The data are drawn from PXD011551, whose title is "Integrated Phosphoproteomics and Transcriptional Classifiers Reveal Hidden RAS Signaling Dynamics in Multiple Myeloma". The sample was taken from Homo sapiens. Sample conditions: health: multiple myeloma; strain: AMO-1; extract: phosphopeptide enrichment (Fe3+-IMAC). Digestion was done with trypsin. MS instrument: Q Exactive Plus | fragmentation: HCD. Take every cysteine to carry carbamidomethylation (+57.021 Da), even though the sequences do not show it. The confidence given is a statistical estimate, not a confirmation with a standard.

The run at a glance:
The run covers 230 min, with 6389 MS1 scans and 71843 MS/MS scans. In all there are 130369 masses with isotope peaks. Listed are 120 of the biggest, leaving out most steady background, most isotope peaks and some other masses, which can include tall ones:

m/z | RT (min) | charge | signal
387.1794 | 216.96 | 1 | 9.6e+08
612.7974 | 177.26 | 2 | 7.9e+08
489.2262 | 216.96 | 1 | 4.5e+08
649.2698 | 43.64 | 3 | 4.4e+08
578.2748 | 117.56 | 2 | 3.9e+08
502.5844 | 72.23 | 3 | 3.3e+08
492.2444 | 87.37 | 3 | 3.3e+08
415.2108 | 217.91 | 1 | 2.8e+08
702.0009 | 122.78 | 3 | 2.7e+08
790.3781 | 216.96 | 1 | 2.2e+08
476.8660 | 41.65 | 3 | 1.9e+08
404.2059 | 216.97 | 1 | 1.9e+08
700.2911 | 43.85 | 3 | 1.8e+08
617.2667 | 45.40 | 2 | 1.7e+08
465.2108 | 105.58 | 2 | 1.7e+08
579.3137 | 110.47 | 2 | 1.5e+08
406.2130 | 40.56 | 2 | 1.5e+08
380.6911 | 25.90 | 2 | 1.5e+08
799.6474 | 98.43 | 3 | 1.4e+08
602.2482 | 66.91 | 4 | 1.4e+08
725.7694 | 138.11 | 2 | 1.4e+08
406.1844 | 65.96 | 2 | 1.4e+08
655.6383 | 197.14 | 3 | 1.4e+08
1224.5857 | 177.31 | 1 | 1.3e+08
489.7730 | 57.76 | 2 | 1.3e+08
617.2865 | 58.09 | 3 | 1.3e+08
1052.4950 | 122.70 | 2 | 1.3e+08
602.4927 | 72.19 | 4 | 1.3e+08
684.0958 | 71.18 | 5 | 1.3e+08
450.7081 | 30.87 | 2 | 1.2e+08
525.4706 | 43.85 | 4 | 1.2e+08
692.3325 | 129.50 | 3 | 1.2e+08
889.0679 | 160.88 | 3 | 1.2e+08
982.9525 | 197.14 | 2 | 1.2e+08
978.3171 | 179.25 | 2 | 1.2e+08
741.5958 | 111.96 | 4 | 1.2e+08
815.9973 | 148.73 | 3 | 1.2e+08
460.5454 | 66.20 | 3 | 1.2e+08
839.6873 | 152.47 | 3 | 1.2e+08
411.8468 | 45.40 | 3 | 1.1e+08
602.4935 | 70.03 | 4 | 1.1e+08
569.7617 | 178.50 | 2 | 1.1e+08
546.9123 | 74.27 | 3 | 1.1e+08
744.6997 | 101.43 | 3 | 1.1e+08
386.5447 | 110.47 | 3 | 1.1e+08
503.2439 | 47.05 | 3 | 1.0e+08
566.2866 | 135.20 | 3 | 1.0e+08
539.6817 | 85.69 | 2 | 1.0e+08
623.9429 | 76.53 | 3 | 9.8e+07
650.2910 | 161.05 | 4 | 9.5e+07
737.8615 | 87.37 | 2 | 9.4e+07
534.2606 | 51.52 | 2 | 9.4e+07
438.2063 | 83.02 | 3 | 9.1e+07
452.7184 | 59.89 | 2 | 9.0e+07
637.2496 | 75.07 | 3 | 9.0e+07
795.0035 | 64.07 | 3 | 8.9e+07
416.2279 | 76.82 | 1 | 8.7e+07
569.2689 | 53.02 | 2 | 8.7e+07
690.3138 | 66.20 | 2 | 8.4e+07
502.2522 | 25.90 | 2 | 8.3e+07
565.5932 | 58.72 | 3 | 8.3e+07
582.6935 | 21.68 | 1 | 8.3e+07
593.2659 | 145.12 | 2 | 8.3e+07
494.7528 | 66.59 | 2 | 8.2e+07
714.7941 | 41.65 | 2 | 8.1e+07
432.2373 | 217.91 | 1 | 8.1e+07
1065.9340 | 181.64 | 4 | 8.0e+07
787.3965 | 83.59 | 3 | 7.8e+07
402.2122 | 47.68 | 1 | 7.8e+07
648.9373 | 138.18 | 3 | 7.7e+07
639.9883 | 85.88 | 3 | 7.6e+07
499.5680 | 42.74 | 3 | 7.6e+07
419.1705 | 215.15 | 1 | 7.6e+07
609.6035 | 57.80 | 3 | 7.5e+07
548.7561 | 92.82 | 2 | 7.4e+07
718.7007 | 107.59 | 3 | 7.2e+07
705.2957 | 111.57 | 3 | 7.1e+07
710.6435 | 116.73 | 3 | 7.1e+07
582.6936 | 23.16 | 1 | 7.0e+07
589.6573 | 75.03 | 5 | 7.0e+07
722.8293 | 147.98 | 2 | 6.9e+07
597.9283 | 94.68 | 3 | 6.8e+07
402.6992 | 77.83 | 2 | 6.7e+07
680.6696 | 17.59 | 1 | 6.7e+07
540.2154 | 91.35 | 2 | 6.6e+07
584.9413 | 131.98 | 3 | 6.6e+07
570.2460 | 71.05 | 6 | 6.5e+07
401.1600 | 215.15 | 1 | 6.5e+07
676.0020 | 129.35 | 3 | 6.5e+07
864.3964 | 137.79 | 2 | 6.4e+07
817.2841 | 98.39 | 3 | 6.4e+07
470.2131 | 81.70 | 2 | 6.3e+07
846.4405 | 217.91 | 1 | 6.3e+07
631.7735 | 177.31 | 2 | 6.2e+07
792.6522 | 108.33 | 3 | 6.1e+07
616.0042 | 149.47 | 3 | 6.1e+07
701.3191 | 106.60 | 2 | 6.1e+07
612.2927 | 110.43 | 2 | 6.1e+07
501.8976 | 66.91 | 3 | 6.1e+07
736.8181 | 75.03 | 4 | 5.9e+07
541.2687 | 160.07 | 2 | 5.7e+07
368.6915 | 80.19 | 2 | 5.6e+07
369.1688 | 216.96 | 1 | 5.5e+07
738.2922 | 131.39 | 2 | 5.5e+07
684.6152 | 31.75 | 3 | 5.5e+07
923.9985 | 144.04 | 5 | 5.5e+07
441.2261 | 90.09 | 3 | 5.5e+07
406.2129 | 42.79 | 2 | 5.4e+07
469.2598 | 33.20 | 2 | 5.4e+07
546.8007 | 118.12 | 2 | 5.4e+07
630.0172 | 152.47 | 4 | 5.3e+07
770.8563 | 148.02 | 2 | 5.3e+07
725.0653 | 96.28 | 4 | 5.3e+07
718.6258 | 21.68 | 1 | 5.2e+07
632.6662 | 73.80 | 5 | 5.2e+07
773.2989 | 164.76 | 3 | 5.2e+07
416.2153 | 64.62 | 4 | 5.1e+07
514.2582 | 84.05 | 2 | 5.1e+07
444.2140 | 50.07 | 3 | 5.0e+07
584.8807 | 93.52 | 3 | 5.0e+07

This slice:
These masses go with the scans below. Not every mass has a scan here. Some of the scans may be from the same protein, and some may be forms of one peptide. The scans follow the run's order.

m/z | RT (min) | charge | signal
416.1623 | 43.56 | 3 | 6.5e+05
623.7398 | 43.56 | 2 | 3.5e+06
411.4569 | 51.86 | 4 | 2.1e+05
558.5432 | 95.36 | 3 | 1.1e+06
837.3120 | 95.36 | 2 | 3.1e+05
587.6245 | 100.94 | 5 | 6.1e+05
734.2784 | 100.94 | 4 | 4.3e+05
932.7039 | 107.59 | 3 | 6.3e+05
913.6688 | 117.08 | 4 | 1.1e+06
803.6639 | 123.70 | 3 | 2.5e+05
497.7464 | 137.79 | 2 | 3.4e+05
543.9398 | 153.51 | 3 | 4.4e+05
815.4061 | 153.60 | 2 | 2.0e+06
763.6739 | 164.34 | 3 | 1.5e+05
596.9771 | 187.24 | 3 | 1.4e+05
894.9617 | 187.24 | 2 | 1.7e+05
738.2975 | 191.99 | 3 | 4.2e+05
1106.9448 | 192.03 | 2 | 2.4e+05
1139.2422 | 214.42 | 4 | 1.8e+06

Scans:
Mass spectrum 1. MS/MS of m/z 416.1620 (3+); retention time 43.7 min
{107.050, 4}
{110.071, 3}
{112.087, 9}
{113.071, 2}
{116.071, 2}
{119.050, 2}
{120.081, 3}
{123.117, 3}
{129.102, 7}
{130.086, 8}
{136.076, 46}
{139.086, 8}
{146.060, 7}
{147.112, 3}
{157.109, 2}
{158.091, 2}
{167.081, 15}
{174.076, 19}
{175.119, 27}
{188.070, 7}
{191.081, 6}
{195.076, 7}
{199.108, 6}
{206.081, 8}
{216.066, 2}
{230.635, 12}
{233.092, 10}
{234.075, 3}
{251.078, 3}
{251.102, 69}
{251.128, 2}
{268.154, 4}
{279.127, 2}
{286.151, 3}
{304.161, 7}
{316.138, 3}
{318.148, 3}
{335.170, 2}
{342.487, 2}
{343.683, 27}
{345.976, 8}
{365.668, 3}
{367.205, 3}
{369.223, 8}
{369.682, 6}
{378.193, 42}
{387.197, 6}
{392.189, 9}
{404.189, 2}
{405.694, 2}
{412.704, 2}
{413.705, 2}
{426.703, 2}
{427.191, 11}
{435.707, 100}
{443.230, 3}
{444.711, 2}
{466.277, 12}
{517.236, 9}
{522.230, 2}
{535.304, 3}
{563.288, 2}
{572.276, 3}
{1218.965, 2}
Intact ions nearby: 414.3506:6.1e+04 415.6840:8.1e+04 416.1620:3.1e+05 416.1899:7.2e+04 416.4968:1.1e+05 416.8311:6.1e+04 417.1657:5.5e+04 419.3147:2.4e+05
Putative peptide: DYDS[Phospho]PERER
ID confidence: 0.99
Runners-up: -
Fragment annotation: 112.087 = immonium R-NH3, 136.076 = immonium Y, 157.109 = y1-H2O+, 158.091 = y1-NH3+, 175.119 = y1+, 230.635 = y3++, 251.102 = a2+, 286.151 = y2-H2O+, 304.161 = y2+, 335.170 = y5-NH3++, 343.683 = y5++, 378.193 = y6-H3PO4++, 435.707 = y7-H3PO4++, 443.230 = y3-NH3+, 517.236 = y8-H3PO4++, 572.276 = y4-NH3+

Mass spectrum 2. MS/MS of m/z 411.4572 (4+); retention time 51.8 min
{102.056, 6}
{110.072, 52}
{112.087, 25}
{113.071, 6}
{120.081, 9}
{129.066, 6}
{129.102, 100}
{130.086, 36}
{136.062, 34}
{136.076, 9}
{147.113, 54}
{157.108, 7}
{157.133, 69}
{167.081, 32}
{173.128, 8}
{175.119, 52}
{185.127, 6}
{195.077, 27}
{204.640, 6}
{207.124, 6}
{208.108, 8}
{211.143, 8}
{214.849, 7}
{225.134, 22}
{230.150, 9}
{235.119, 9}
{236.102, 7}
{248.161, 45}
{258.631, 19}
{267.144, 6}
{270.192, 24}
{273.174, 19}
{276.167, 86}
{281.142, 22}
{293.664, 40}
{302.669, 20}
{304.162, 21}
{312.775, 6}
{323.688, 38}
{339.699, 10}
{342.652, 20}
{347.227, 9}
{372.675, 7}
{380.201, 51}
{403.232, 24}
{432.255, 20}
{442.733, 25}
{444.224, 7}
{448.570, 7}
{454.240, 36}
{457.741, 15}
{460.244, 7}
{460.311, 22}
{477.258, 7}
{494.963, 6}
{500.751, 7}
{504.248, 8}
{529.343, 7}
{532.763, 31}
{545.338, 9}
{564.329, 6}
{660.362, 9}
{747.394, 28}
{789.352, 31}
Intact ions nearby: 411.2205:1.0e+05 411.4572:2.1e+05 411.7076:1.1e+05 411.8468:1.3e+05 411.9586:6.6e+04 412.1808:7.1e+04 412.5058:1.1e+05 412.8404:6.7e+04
Putative peptide: ALPRGS[Phospho]PHSDLKER
ID confidence: 0.99
Runners-up: -
Fragment annotation: 102.056 = immonium E, 110.072 = immonium H, 112.087 = immonium R-NH3, 157.108 = y1-H2O+, 157.133 = a2+, 175.119 = y1+, 185.127 = b2+, 273.174 = y4++, 304.162 = y2+, 432.255 = y3+, 442.733 = y7++, 500.751 = b10-H3PO4++, 545.338 = y4+, 564.329 = b6-H3PO4+, 660.362 = y5+, 747.394 = y6+

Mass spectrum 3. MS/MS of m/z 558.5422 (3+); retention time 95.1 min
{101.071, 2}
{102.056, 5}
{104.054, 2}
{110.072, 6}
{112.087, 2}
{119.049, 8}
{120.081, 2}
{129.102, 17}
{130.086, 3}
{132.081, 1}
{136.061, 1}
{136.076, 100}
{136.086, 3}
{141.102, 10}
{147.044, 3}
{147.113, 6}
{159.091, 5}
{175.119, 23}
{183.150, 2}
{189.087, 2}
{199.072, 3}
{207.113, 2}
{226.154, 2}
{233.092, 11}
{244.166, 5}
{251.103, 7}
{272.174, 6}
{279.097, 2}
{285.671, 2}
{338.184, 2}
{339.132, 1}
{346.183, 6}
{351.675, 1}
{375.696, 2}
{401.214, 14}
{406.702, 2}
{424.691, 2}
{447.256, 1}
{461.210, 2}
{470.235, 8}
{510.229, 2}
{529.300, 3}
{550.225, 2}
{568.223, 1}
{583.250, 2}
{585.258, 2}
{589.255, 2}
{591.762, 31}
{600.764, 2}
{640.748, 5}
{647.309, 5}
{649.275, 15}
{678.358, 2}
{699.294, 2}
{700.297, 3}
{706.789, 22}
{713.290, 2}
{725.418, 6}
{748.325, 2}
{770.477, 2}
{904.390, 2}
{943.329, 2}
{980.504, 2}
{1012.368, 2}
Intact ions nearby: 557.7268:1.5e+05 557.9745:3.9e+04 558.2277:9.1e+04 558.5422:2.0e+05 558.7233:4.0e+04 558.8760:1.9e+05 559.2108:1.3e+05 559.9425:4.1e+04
Putative peptide: YDDYRDYDS[Phospho]PER
ID confidence: 0.99
Runners-up: -
Fragment annotation: 102.056 = immonium E, 112.087 = immonium R-NH3, 136.076 = immonium Y, 175.119 = y1+, 251.103 = a2+, 279.097 = b2+, 401.214 = y3+, 470.235 = y4-H3PO4+, 510.229 = y8-H3PO4++, 550.225 = internal DDYR, 585.258 = y5-H3PO4+, 591.762 = y9-H3PO4++, 640.748 = y9++, 649.275 = y10-H3PO4++, 706.789 = y11-H3PO4++, 713.290 = b5+, 748.325 = y6-H3PO4+, 943.329 = y7-H2O+

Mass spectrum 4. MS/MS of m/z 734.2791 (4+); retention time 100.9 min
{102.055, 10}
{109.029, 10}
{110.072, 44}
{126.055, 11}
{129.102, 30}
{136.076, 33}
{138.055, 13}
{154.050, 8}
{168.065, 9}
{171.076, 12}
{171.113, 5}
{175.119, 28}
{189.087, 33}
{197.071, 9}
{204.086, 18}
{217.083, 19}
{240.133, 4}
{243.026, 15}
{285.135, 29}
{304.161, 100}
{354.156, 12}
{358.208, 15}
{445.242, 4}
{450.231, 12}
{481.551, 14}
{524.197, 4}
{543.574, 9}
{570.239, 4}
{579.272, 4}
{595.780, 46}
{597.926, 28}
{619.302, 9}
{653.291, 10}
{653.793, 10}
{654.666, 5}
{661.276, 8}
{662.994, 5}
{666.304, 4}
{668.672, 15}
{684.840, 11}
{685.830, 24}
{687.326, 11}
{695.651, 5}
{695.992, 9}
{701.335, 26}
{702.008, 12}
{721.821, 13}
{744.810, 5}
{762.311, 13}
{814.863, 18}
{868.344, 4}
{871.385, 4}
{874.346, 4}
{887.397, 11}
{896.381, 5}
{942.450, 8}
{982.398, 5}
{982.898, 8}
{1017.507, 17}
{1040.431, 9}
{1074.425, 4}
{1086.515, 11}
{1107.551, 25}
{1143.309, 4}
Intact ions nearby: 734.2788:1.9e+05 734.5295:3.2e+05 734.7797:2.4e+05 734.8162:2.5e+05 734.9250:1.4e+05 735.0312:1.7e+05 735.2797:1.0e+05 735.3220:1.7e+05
Putative peptide: SEDGYHS[Phospho]DGDYGEHDYRHDISDER
ID confidence: 0.60
Runners-up: SEDGY[Phospho]HSDGDYGEHDYRHDISDER, probability 0.35
Fragment annotation under the best match: 102.055 = immonium E, 110.072 = immonium H, 136.076 = immonium Y, 175.119 = y1+, 189.087 = a2+, 217.083 = b2+, 304.161 = y2+, 481.551 = y11+++, 543.574 = y13+++, 595.780 = y9++, 597.926 = y14+++, 619.302 = y5+, 653.291 = y10++, 653.793 = y10++ isotope, 721.821 = y11++, 814.863 = y13++, 868.344 = y21+++, 871.385 = y7+, 887.397 = y14-H2O++, 896.381 = y14++, 982.398 = y16++, 982.898 = y16++ isotope, 1074.425 = y18-H3PO4++, 1143.309 = b10+

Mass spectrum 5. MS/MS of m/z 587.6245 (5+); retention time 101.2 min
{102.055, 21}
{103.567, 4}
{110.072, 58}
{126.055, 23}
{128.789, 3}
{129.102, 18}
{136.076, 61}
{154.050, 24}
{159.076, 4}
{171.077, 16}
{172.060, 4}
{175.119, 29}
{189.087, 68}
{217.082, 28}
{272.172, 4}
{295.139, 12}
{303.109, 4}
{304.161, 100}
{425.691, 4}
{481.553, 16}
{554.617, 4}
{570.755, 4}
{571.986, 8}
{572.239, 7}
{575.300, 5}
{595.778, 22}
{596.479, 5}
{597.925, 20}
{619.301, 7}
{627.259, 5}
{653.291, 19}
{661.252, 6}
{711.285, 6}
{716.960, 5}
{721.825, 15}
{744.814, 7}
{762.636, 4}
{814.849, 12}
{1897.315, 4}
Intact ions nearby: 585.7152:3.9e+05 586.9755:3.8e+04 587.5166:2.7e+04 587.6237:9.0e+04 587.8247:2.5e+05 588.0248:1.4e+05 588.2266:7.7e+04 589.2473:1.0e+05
Putative peptide: SEDGYHS[Phospho]DGDYGEHDYRHDISDER
ID confidence: 0.40
Runners-up: SEDGY[Phospho]HSDGDYGEHDYRHDISDER, probability 0.25; SEDGYHSDGDY[Phospho]GEHDYRHDISDER, probability 0.20
Fragment annotation under the best match: 102.055 = immonium E, 110.072 = immonium H, 136.076 = immonium Y, 175.119 = y1+, 189.087 = a2+, 217.082 = b2+, 304.161 = y2+, 481.553 = y11+++, 595.778 = y9++, 597.925 = y14+++, 619.301 = y5+, 653.291 = y10++, 721.825 = y11++, 814.849 = y13++

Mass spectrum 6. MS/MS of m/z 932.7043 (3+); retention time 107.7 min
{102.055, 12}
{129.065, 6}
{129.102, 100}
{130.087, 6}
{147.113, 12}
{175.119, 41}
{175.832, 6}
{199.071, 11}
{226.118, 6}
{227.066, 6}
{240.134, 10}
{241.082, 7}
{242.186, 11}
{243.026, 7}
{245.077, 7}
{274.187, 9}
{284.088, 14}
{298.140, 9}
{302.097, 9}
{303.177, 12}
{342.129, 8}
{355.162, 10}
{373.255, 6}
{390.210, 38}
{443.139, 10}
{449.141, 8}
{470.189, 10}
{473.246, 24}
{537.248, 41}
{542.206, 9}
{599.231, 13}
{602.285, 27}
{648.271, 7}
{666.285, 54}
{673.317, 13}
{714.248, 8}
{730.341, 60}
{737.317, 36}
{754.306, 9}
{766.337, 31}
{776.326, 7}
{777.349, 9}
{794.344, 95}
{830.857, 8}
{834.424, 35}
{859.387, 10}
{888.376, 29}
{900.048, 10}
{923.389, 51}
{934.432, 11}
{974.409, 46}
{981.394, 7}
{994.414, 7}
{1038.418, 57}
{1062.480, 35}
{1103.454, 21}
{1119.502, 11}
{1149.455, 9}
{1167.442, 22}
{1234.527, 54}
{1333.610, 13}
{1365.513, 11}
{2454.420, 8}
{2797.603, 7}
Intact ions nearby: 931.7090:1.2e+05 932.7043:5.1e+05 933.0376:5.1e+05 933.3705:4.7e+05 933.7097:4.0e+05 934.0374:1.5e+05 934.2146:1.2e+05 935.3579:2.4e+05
Putative peptide: KLSSNCSGVEGDVT[Phospho]DEDEGAEM[Oxidation]SQR
ID confidence: 0.99
Runners-up: -
Fragment annotation: 102.055 = immonium E, 129.065 = internal GA, 175.119 = y1+, 227.066 = internal DE-H2O, 242.186 = b2+, 245.077 = internal DE, 284.088 = internal EGD-H2O, 302.097 = internal EGD, 303.177 = y2+, 390.210 = y3+, 449.141 = internal SSNC, 473.246 = y4-CH4SO+, 537.248 = y4+, 602.285 = y5-CH4SO+, 648.271 = y5-H2O+, 666.285 = y5+, 730.341 = y7-CH4SO+, 737.317 = y6+, 766.337 = b15-H3PO4++, 776.326 = y7-H2O+, 777.349 = b7+, 794.344 = y7+, 830.857 = b16-H3PO4++, 859.387 = y8-CH4SO+, 888.376 = b17-H3PO4++, 900.048 = p-H3PO4+++, 923.389 = y8+, 974.409 = y9-CH4SO+, 981.394 = b19-H3PO4++, 1038.418 = y9+, 1062.480 = b10+, 1103.454 = y10-CH4SO+, 1119.502 = b11+, 1149.455 = y10-H2O+, 1167.442 = y10+, 1234.527 = b12+, 1333.610 = b13+, 1365.513 = y12-H3PO4+

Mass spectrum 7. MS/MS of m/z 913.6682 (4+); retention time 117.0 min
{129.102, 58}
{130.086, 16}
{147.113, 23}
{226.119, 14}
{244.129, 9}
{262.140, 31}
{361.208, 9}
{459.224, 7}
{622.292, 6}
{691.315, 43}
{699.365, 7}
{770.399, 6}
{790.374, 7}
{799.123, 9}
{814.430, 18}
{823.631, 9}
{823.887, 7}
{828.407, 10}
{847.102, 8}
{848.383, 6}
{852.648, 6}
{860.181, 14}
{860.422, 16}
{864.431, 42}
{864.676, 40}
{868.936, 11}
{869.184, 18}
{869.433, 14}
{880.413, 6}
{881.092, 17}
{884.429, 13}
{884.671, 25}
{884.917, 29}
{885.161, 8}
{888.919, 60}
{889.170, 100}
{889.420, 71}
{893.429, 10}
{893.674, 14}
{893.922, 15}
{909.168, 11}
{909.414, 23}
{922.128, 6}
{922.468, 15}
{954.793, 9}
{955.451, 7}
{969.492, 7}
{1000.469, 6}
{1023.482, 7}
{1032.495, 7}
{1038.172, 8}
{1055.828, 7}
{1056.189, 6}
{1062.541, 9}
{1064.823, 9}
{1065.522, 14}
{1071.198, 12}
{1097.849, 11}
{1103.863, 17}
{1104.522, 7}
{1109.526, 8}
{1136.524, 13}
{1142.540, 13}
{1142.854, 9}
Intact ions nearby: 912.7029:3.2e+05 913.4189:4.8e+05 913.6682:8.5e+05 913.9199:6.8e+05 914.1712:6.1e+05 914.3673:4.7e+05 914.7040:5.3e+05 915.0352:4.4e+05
Putative peptide: TSNRYS[Phospho]PESQAQSVHHQRPGSRVS[Phospho]PENLVDK at M+1
ID confidence: 0.50
Runners-up: TSNRYS[Phospho]PESQAQSVHHQRPGS[Phospho]RVSPENLVDK at M+1, probability 0.15; TSNRYS[Phospho]PESQAQS[Phospho]VHHQRPGSRVSPENLVDK at M+1, probability 0.10; TSNRYS[Phospho]PES[Phospho]QAQSVHHQRPGSRVSPENLVDK at M+1, probability 0.05
Fragment annotation under the best match: 129.102 = y1-H2O+, 130.086 = y1-NH3+, 147.113 = y1+, 244.129 = y2-H2O+, 262.140 = y2+, 361.208 = y3+, 622.292 = b5+, 691.315 = b6-H3PO4+, 699.365 = y6-H2O+, 814.430 = y7+, 888.919 = p-H3PO4++++, 889.170 = p-H3PO4++++ isotope, 889.420 = p-H3PO4++++ 2nd isotope, 909.168 = p-NH3++++, 909.414 = p-NH3++++ isotope, 954.793 = y25+++

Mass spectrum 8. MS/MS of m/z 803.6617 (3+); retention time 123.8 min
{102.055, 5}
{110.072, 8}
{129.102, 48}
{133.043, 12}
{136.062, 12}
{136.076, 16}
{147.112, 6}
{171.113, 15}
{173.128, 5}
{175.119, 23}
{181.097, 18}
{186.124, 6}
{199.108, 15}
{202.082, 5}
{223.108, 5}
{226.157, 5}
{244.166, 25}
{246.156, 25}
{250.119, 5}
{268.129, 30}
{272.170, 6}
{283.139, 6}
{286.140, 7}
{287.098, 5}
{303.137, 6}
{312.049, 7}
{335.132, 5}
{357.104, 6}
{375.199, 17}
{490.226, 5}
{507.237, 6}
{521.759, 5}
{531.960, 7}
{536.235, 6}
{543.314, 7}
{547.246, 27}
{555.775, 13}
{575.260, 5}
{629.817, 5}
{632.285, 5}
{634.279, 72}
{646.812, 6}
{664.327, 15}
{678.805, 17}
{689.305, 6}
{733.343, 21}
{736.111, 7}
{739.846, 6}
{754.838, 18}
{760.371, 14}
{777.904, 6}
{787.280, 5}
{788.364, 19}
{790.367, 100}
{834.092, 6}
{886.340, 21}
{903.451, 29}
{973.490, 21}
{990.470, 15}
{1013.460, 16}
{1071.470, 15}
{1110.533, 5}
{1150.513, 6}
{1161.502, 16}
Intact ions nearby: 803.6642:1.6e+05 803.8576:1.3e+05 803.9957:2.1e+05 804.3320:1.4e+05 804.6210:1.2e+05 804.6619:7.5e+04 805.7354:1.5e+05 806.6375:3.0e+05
Putative peptide: ARYDS[Phospho]GGVSNGDCSLGVSGDEAR
ID confidence: 0.99
Runners-up: -
Fragment annotation: 102.055 = immonium E, 133.043 = immonium C(cam), 136.076 = immonium Y, 171.113 = internal LG, 175.119 = y1+, 202.082 = internal SN, 246.156 = y2+, 287.098 = internal NGD, 375.199 = y3+, 490.226 = y4+, 547.246 = y5+, 575.260 = b5-H3PO4+, 632.285 = b6-H3PO4+, 634.279 = y6+, 689.305 = b7-H3PO4+, 733.343 = y7+, 787.280 = b7+, 788.364 = b8-H3PO4+, 790.367 = y8+, 886.340 = b8+, 903.451 = y9+, 990.470 = y10+, 1150.513 = y11+, 1161.502 = b12-H3PO4+

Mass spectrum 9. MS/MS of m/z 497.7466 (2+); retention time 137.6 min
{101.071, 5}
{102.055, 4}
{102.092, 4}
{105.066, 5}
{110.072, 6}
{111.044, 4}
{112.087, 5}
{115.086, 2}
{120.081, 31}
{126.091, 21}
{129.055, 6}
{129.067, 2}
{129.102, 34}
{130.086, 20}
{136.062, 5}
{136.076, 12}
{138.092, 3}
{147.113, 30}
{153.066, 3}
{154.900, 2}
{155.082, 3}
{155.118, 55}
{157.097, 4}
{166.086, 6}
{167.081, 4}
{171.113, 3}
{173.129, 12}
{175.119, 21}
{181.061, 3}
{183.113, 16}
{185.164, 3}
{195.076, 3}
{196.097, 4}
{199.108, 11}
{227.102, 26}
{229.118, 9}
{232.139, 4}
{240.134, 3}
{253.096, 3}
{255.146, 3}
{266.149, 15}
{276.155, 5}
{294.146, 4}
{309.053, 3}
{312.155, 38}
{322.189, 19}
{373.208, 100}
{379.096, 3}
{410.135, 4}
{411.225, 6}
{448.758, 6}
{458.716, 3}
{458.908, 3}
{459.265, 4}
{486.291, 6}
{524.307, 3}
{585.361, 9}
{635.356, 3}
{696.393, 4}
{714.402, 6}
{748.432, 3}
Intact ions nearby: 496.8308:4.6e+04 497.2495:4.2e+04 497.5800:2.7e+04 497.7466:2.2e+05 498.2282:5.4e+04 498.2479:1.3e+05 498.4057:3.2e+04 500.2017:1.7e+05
Putative peptide: S[Phospho]LEVIPEK
ID confidence: 0.99
Runners-up: -
Fragment annotation: 102.055 = immonium E, 129.102 = y1-H2O+, 130.086 = y1-NH3+, 147.113 = y1+, 183.113 = b2-H3PO4+, 253.096 = a2+, 276.155 = y2+, 312.155 = b3-H3PO4+, 373.208 = y3+, 410.135 = b3+, 411.225 = b4-H3PO4+, 448.758 = p-H3PO4++, 486.291 = y4+, 524.307 = b5-H3PO4+, 585.361 = y5+, 696.393 = y6-H2O+, 714.402 = y6+

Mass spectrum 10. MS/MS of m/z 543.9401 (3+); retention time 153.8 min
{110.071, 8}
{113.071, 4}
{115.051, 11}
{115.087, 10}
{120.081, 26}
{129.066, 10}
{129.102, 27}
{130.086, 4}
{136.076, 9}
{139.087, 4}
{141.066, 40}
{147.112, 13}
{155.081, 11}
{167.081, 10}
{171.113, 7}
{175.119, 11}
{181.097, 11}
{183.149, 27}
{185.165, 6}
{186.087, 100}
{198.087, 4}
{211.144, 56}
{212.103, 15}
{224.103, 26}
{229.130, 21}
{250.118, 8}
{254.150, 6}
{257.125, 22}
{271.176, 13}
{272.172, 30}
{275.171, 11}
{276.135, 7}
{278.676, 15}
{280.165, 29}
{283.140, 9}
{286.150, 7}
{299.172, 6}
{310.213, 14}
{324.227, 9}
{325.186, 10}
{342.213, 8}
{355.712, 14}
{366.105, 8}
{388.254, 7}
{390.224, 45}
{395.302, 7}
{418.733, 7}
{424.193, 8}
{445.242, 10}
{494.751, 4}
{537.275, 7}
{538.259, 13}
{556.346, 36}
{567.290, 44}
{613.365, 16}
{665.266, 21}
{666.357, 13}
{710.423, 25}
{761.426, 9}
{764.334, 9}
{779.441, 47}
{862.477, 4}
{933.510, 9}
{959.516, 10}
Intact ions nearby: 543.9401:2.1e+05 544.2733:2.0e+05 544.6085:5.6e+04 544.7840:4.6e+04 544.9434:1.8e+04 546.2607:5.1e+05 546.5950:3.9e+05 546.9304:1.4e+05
Putative peptide: GGAAGGALPTS[Phospho]PGPALGAK
ID confidence: 0.95
Runners-up: -
Fragment annotation: 115.051 = b2+, 129.102 = y1-H2O+, 130.086 = y1-NH3+, 147.112 = y1+, 186.087 = b3+, 229.130 = a4+, 257.125 = b4+, 275.171 = y3+, 278.676 = y6++, 299.172 = internal GGAL, 355.712 = y8++, 366.105 = internal PTS[Phospho], 388.254 = y4+, 390.224 = y9-H3PO4++, 424.193 = b7-H2O+, 537.275 = b8-H2O+, 538.259 = y11++, 556.346 = y6+, 613.365 = y7+, 710.423 = y8+, 779.441 = y9-H3PO4+

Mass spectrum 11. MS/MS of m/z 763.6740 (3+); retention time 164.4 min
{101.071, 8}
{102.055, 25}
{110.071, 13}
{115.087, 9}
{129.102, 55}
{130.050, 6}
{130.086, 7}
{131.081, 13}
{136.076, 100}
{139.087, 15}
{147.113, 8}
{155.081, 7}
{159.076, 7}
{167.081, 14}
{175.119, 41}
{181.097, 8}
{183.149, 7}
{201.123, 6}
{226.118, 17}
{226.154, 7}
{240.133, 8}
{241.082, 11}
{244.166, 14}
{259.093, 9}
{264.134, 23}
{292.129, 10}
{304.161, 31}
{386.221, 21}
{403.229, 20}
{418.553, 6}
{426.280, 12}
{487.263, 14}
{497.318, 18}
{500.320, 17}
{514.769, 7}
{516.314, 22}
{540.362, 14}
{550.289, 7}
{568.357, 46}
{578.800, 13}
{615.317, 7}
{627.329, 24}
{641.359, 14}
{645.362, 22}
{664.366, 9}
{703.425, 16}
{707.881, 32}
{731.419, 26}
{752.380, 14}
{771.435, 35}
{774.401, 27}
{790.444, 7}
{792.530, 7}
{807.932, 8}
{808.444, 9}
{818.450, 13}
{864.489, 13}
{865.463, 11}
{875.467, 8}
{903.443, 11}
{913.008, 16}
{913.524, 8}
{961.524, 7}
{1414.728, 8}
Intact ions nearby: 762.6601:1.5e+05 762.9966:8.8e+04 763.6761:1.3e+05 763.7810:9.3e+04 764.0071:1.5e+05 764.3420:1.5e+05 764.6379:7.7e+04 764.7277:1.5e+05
Putative peptide: RGLVAAYSGDS[Phospho]DNEEELVER
ID confidence: 0.98
Runners-up: -
Fragment annotation: 102.055 = immonium E, 136.076 = immonium Y, 175.119 = y1+, 304.161 = y2+, 403.229 = y3+, 426.280 = b4+, 497.318 = b5+, 516.314 = y4+, 540.362 = a6+, 568.357 = b6+, 645.362 = y5+, 703.425 = a7+, 731.419 = b7+, 774.401 = y6+, 818.450 = b8+, 875.467 = b9+, 903.443 = y7+

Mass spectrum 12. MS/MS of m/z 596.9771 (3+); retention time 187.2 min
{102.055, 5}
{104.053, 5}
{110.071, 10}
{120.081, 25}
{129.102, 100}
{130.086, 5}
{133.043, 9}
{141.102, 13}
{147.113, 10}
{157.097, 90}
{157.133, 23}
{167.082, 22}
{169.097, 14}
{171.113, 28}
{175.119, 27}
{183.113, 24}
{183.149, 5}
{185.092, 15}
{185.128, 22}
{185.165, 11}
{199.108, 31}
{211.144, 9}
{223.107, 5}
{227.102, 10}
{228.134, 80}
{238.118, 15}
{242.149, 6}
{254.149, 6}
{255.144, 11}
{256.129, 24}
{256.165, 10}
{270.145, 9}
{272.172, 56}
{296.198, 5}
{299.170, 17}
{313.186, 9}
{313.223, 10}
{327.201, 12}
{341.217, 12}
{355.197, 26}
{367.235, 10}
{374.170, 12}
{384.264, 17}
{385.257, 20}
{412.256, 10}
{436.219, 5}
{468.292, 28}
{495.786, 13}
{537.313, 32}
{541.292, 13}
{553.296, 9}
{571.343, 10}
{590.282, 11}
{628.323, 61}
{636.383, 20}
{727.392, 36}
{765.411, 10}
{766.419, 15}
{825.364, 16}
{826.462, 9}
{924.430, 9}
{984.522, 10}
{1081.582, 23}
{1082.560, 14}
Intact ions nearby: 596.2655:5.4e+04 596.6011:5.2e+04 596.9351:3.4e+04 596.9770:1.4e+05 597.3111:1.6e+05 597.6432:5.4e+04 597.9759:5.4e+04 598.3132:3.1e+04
Putative peptide: GVALAPTPSAVVCT[Phospho]LPR
ID confidence: 0.99
Runners-up: -
Fragment annotation: 129.102 = a2+, 133.043 = immonium C(cam), 141.102 = internal AP-CO, 157.097 = b2+, 157.133 = internal AL-CO, 167.082 = internal PS-H2O, 169.097 = internal AP, 171.113 = internal VA, 175.119 = y1+, 183.149 = internal LP-CO, 185.092 = internal PS, 185.128 = internal AL, 199.108 = internal PT, 211.144 = internal LP, 228.134 = b3+, 238.118 = internal PSA-H2O, 255.144 = y2-NH3+, 256.129 = internal PSA, 256.165 = internal ALA, 270.145 = internal APT, 272.172 = y2+, 313.223 = a4+, 341.217 = b4+, 355.197 = internal PSAV, 385.257 = y3+, 412.256 = b5+, 468.292 = y4-H3PO4+, 541.292 = y10-H3PO4++, 553.296 = internal PTPSAV, 590.282 = y10++, 628.323 = y5-H3PO4+, 727.392 = y6-H3PO4+, 825.364 = y6+, 826.462 = y7-H3PO4+, 924.430 = y7+, 984.522 = y9-H3PO4+, 1081.582 = y10-H3PO4+

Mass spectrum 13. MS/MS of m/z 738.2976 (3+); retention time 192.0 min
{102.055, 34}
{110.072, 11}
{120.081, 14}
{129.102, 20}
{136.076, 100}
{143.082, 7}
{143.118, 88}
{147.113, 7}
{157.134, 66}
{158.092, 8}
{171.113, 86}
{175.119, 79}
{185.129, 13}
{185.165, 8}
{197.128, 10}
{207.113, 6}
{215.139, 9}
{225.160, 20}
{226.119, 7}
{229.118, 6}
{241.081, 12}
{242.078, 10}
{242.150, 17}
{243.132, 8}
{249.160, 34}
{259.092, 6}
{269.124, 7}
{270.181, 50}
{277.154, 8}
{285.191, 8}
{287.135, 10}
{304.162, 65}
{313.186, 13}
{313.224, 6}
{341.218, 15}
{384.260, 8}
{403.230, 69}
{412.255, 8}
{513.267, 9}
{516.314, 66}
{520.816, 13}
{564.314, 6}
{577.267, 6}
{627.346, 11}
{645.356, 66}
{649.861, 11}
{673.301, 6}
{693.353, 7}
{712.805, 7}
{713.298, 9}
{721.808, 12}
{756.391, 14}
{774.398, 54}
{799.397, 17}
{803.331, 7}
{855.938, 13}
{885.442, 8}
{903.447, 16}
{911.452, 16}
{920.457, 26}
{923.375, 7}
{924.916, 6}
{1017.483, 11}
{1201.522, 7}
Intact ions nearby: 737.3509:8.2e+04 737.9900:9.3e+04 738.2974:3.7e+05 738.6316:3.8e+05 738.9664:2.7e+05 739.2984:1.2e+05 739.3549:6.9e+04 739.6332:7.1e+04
Against scan 11, the neutral mass is about 76.13 Da lighter. Shared peaks include that scan's y1+, y2+, y3+, y4+, y5+, y6+ and y7+.
Putative peptide: GLVAAYS[Phospho]GDS[Phospho]DNEEELVER
ID confidence: 0.75
Runners-up: GLVAAY[Phospho]S[Phospho]GDSDNEEELVER, probability 0.10; GLVAAY[Phospho]SGDS[Phospho]DNEEELVER, probability 0.10
Fragment annotation under the best match: 102.055 = immonium E, 136.076 = immonium Y, 143.082 = internal AA, 143.118 = a2+, 158.092 = y1-NH3+, 171.113 = b2+, 175.119 = y1+, 215.139 = internal EL-CO, 229.118 = internal VE, 241.081 = internal EE-H2O, 242.150 = internal VAA, 243.132 = internal EL, 259.092 = internal EE, 270.181 = b3+, 287.135 = y2-NH3+, 304.162 = y2+, 313.224 = a4+, 341.218 = b4+, 384.260 = a5+, 403.230 = y3+, 412.255 = b5+, 516.314 = y4+, 627.346 = y5-H2O+, 645.356 = y5+, 756.391 = y6-H2O+, 774.398 = y6+, 903.447 = y7+, 1017.483 = y8+

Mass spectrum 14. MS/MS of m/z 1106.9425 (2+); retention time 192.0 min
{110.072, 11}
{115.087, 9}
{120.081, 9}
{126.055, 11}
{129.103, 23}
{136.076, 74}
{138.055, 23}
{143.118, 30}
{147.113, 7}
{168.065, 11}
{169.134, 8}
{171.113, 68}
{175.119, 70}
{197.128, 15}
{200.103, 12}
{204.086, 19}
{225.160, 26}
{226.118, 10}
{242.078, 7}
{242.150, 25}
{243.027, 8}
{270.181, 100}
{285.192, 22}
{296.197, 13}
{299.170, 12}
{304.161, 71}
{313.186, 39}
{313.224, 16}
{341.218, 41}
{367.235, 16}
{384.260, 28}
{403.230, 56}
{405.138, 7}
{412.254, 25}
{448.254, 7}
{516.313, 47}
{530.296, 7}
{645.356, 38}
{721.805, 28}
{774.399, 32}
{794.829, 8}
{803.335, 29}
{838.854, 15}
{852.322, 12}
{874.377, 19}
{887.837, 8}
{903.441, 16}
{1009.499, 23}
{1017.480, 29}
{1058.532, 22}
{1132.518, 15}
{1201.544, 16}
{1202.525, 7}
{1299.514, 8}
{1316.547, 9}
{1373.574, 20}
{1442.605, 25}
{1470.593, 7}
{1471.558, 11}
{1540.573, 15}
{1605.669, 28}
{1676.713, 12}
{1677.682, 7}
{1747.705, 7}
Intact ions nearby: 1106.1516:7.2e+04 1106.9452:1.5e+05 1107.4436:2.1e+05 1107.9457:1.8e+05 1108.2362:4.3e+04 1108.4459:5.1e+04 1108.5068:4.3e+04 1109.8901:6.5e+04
Against scan 11, this peptide measures about 76.13 Da lighter. The peaks in common include that scan's y1+, y2+, y3+, y4+, y5+, y6+ and y7+.
Putative peptide: GLVAAYS[Phospho]GDS[Phospho]DNEEELVER
ID confidence: 0.98
Runners-up: -
Fragment annotation: 136.076 = immonium Y, 143.118 = a2+, 171.113 = b2+, 175.119 = y1+, 242.150 = internal VAA, 270.181 = b3+, 304.161 = y2+, 313.224 = a4+, 341.218 = b4+, 384.260 = a5+, 403.230 = y3+, 412.254 = b5+, 516.313 = y4+, 645.356 = y5+, 774.399 = y6+, 852.322 = y14-H3PO4++, 887.837 = y15-H3PO4++, 903.441 = y7+, 1017.480 = y8+, 1132.518 = y9+, 1299.514 = y10+, 1373.574 = y12-H3PO4+, 1471.558 = y12+, 1540.573 = y13-H3PO4+

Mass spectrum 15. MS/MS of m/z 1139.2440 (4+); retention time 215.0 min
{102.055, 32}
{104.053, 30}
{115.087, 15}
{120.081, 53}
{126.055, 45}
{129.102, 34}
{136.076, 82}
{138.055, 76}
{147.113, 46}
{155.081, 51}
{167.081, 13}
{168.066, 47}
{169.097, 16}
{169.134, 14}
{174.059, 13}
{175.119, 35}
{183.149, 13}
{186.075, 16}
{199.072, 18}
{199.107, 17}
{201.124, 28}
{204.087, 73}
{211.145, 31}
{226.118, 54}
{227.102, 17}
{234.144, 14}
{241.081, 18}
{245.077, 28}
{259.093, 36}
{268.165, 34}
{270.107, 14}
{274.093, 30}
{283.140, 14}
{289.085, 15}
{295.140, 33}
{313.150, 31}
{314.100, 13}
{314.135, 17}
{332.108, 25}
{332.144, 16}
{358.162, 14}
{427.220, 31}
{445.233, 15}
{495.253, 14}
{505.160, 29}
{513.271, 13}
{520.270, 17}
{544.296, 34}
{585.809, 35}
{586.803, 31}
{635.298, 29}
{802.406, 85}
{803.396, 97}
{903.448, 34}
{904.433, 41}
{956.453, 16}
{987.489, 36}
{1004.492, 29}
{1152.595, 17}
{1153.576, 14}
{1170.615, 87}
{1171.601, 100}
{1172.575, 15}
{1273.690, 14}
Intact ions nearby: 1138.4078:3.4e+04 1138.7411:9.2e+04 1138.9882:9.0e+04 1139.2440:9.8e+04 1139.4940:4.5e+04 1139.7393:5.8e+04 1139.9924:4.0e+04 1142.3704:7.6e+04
Putative peptide: no confident match

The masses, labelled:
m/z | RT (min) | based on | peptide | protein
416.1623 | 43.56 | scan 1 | DYDS[Phospho]PERER | RBM5
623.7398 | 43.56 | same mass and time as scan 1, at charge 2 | DYDS[Phospho]PERER | RBM5
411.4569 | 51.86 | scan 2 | ALPRGS[Phospho]PHSDLKER | NCOR1
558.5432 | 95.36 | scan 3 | YDDYRDYDS[Phospho]PER | RBM5
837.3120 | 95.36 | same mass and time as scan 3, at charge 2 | YDDYRDYDS[Phospho]PER | RBM5
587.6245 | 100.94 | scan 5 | SEDGYHS[Phospho]DGDYGEHDYRHDISDER (site uncertain) | RBM5
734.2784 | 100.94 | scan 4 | SEDGYHS[Phospho]DGDYGEHDYRHDISDER (site uncertain) | RBM5
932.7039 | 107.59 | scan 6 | KLSSNCSGVEGDVT[Phospho]DEDEGAEM[Oxidation]SQR | PLCL2
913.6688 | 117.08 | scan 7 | TSNRYS[Phospho]PESQAQSVHHQRPGSRVS[Phospho]PENLVDK at M+1 (site uncertain) | NCOR1
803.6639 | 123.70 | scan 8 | ARYDS[Phospho]GGVSNGDCSLGVSGDEAR | PLCL2
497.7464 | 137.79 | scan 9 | S[Phospho]LEVIPEK | PLCL2
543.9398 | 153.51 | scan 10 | GGAAGGALPTS[Phospho]PGPALGAK | PLCL2
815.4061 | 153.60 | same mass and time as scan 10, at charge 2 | GGAAGGALPTS[Phospho]PGPALGAK | PLCL2
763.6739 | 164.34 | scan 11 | RGLVAAYSGDS[Phospho]DNEEELVER | RBM5
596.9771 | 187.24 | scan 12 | GVALAPTPSAVVCT[Phospho]LPR | PLCL2
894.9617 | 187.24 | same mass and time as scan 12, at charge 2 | GVALAPTPSAVVCT[Phospho]LPR | PLCL2
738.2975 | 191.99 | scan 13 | GLVAAYS[Phospho]GDS[Phospho]DNEEELVER (site uncertain) | RBM5
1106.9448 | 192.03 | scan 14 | GLVAAYS[Phospho]GDS[Phospho]DNEEELVER | RBM5
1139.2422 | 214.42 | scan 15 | not assigned | -

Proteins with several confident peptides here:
- Scans 1, 3, 4, 5, 11, 13 and 14: 5 peptides of RNA-binding protein 5 (RBM5, P52756). These scans cover residues 51-64, 72-95 and 614-633 of its 815 residues.
- Scans 2 and 7: 2 peptides of Nuclear receptor corepressor 1 (NCOR1, O75376). These scans cover residues 1276-1289 and 2097-2127 of its 2440 residues.
- Scans 6, 8, 9, 10 and 12: 5 peptides of Inactive phospholipase C-like protein 2 (PLCL2, Q9UPR0). These scans cover residues 7-25, 47-69, 78-94, 571-595 and 1113-1120 of its 1127 residues.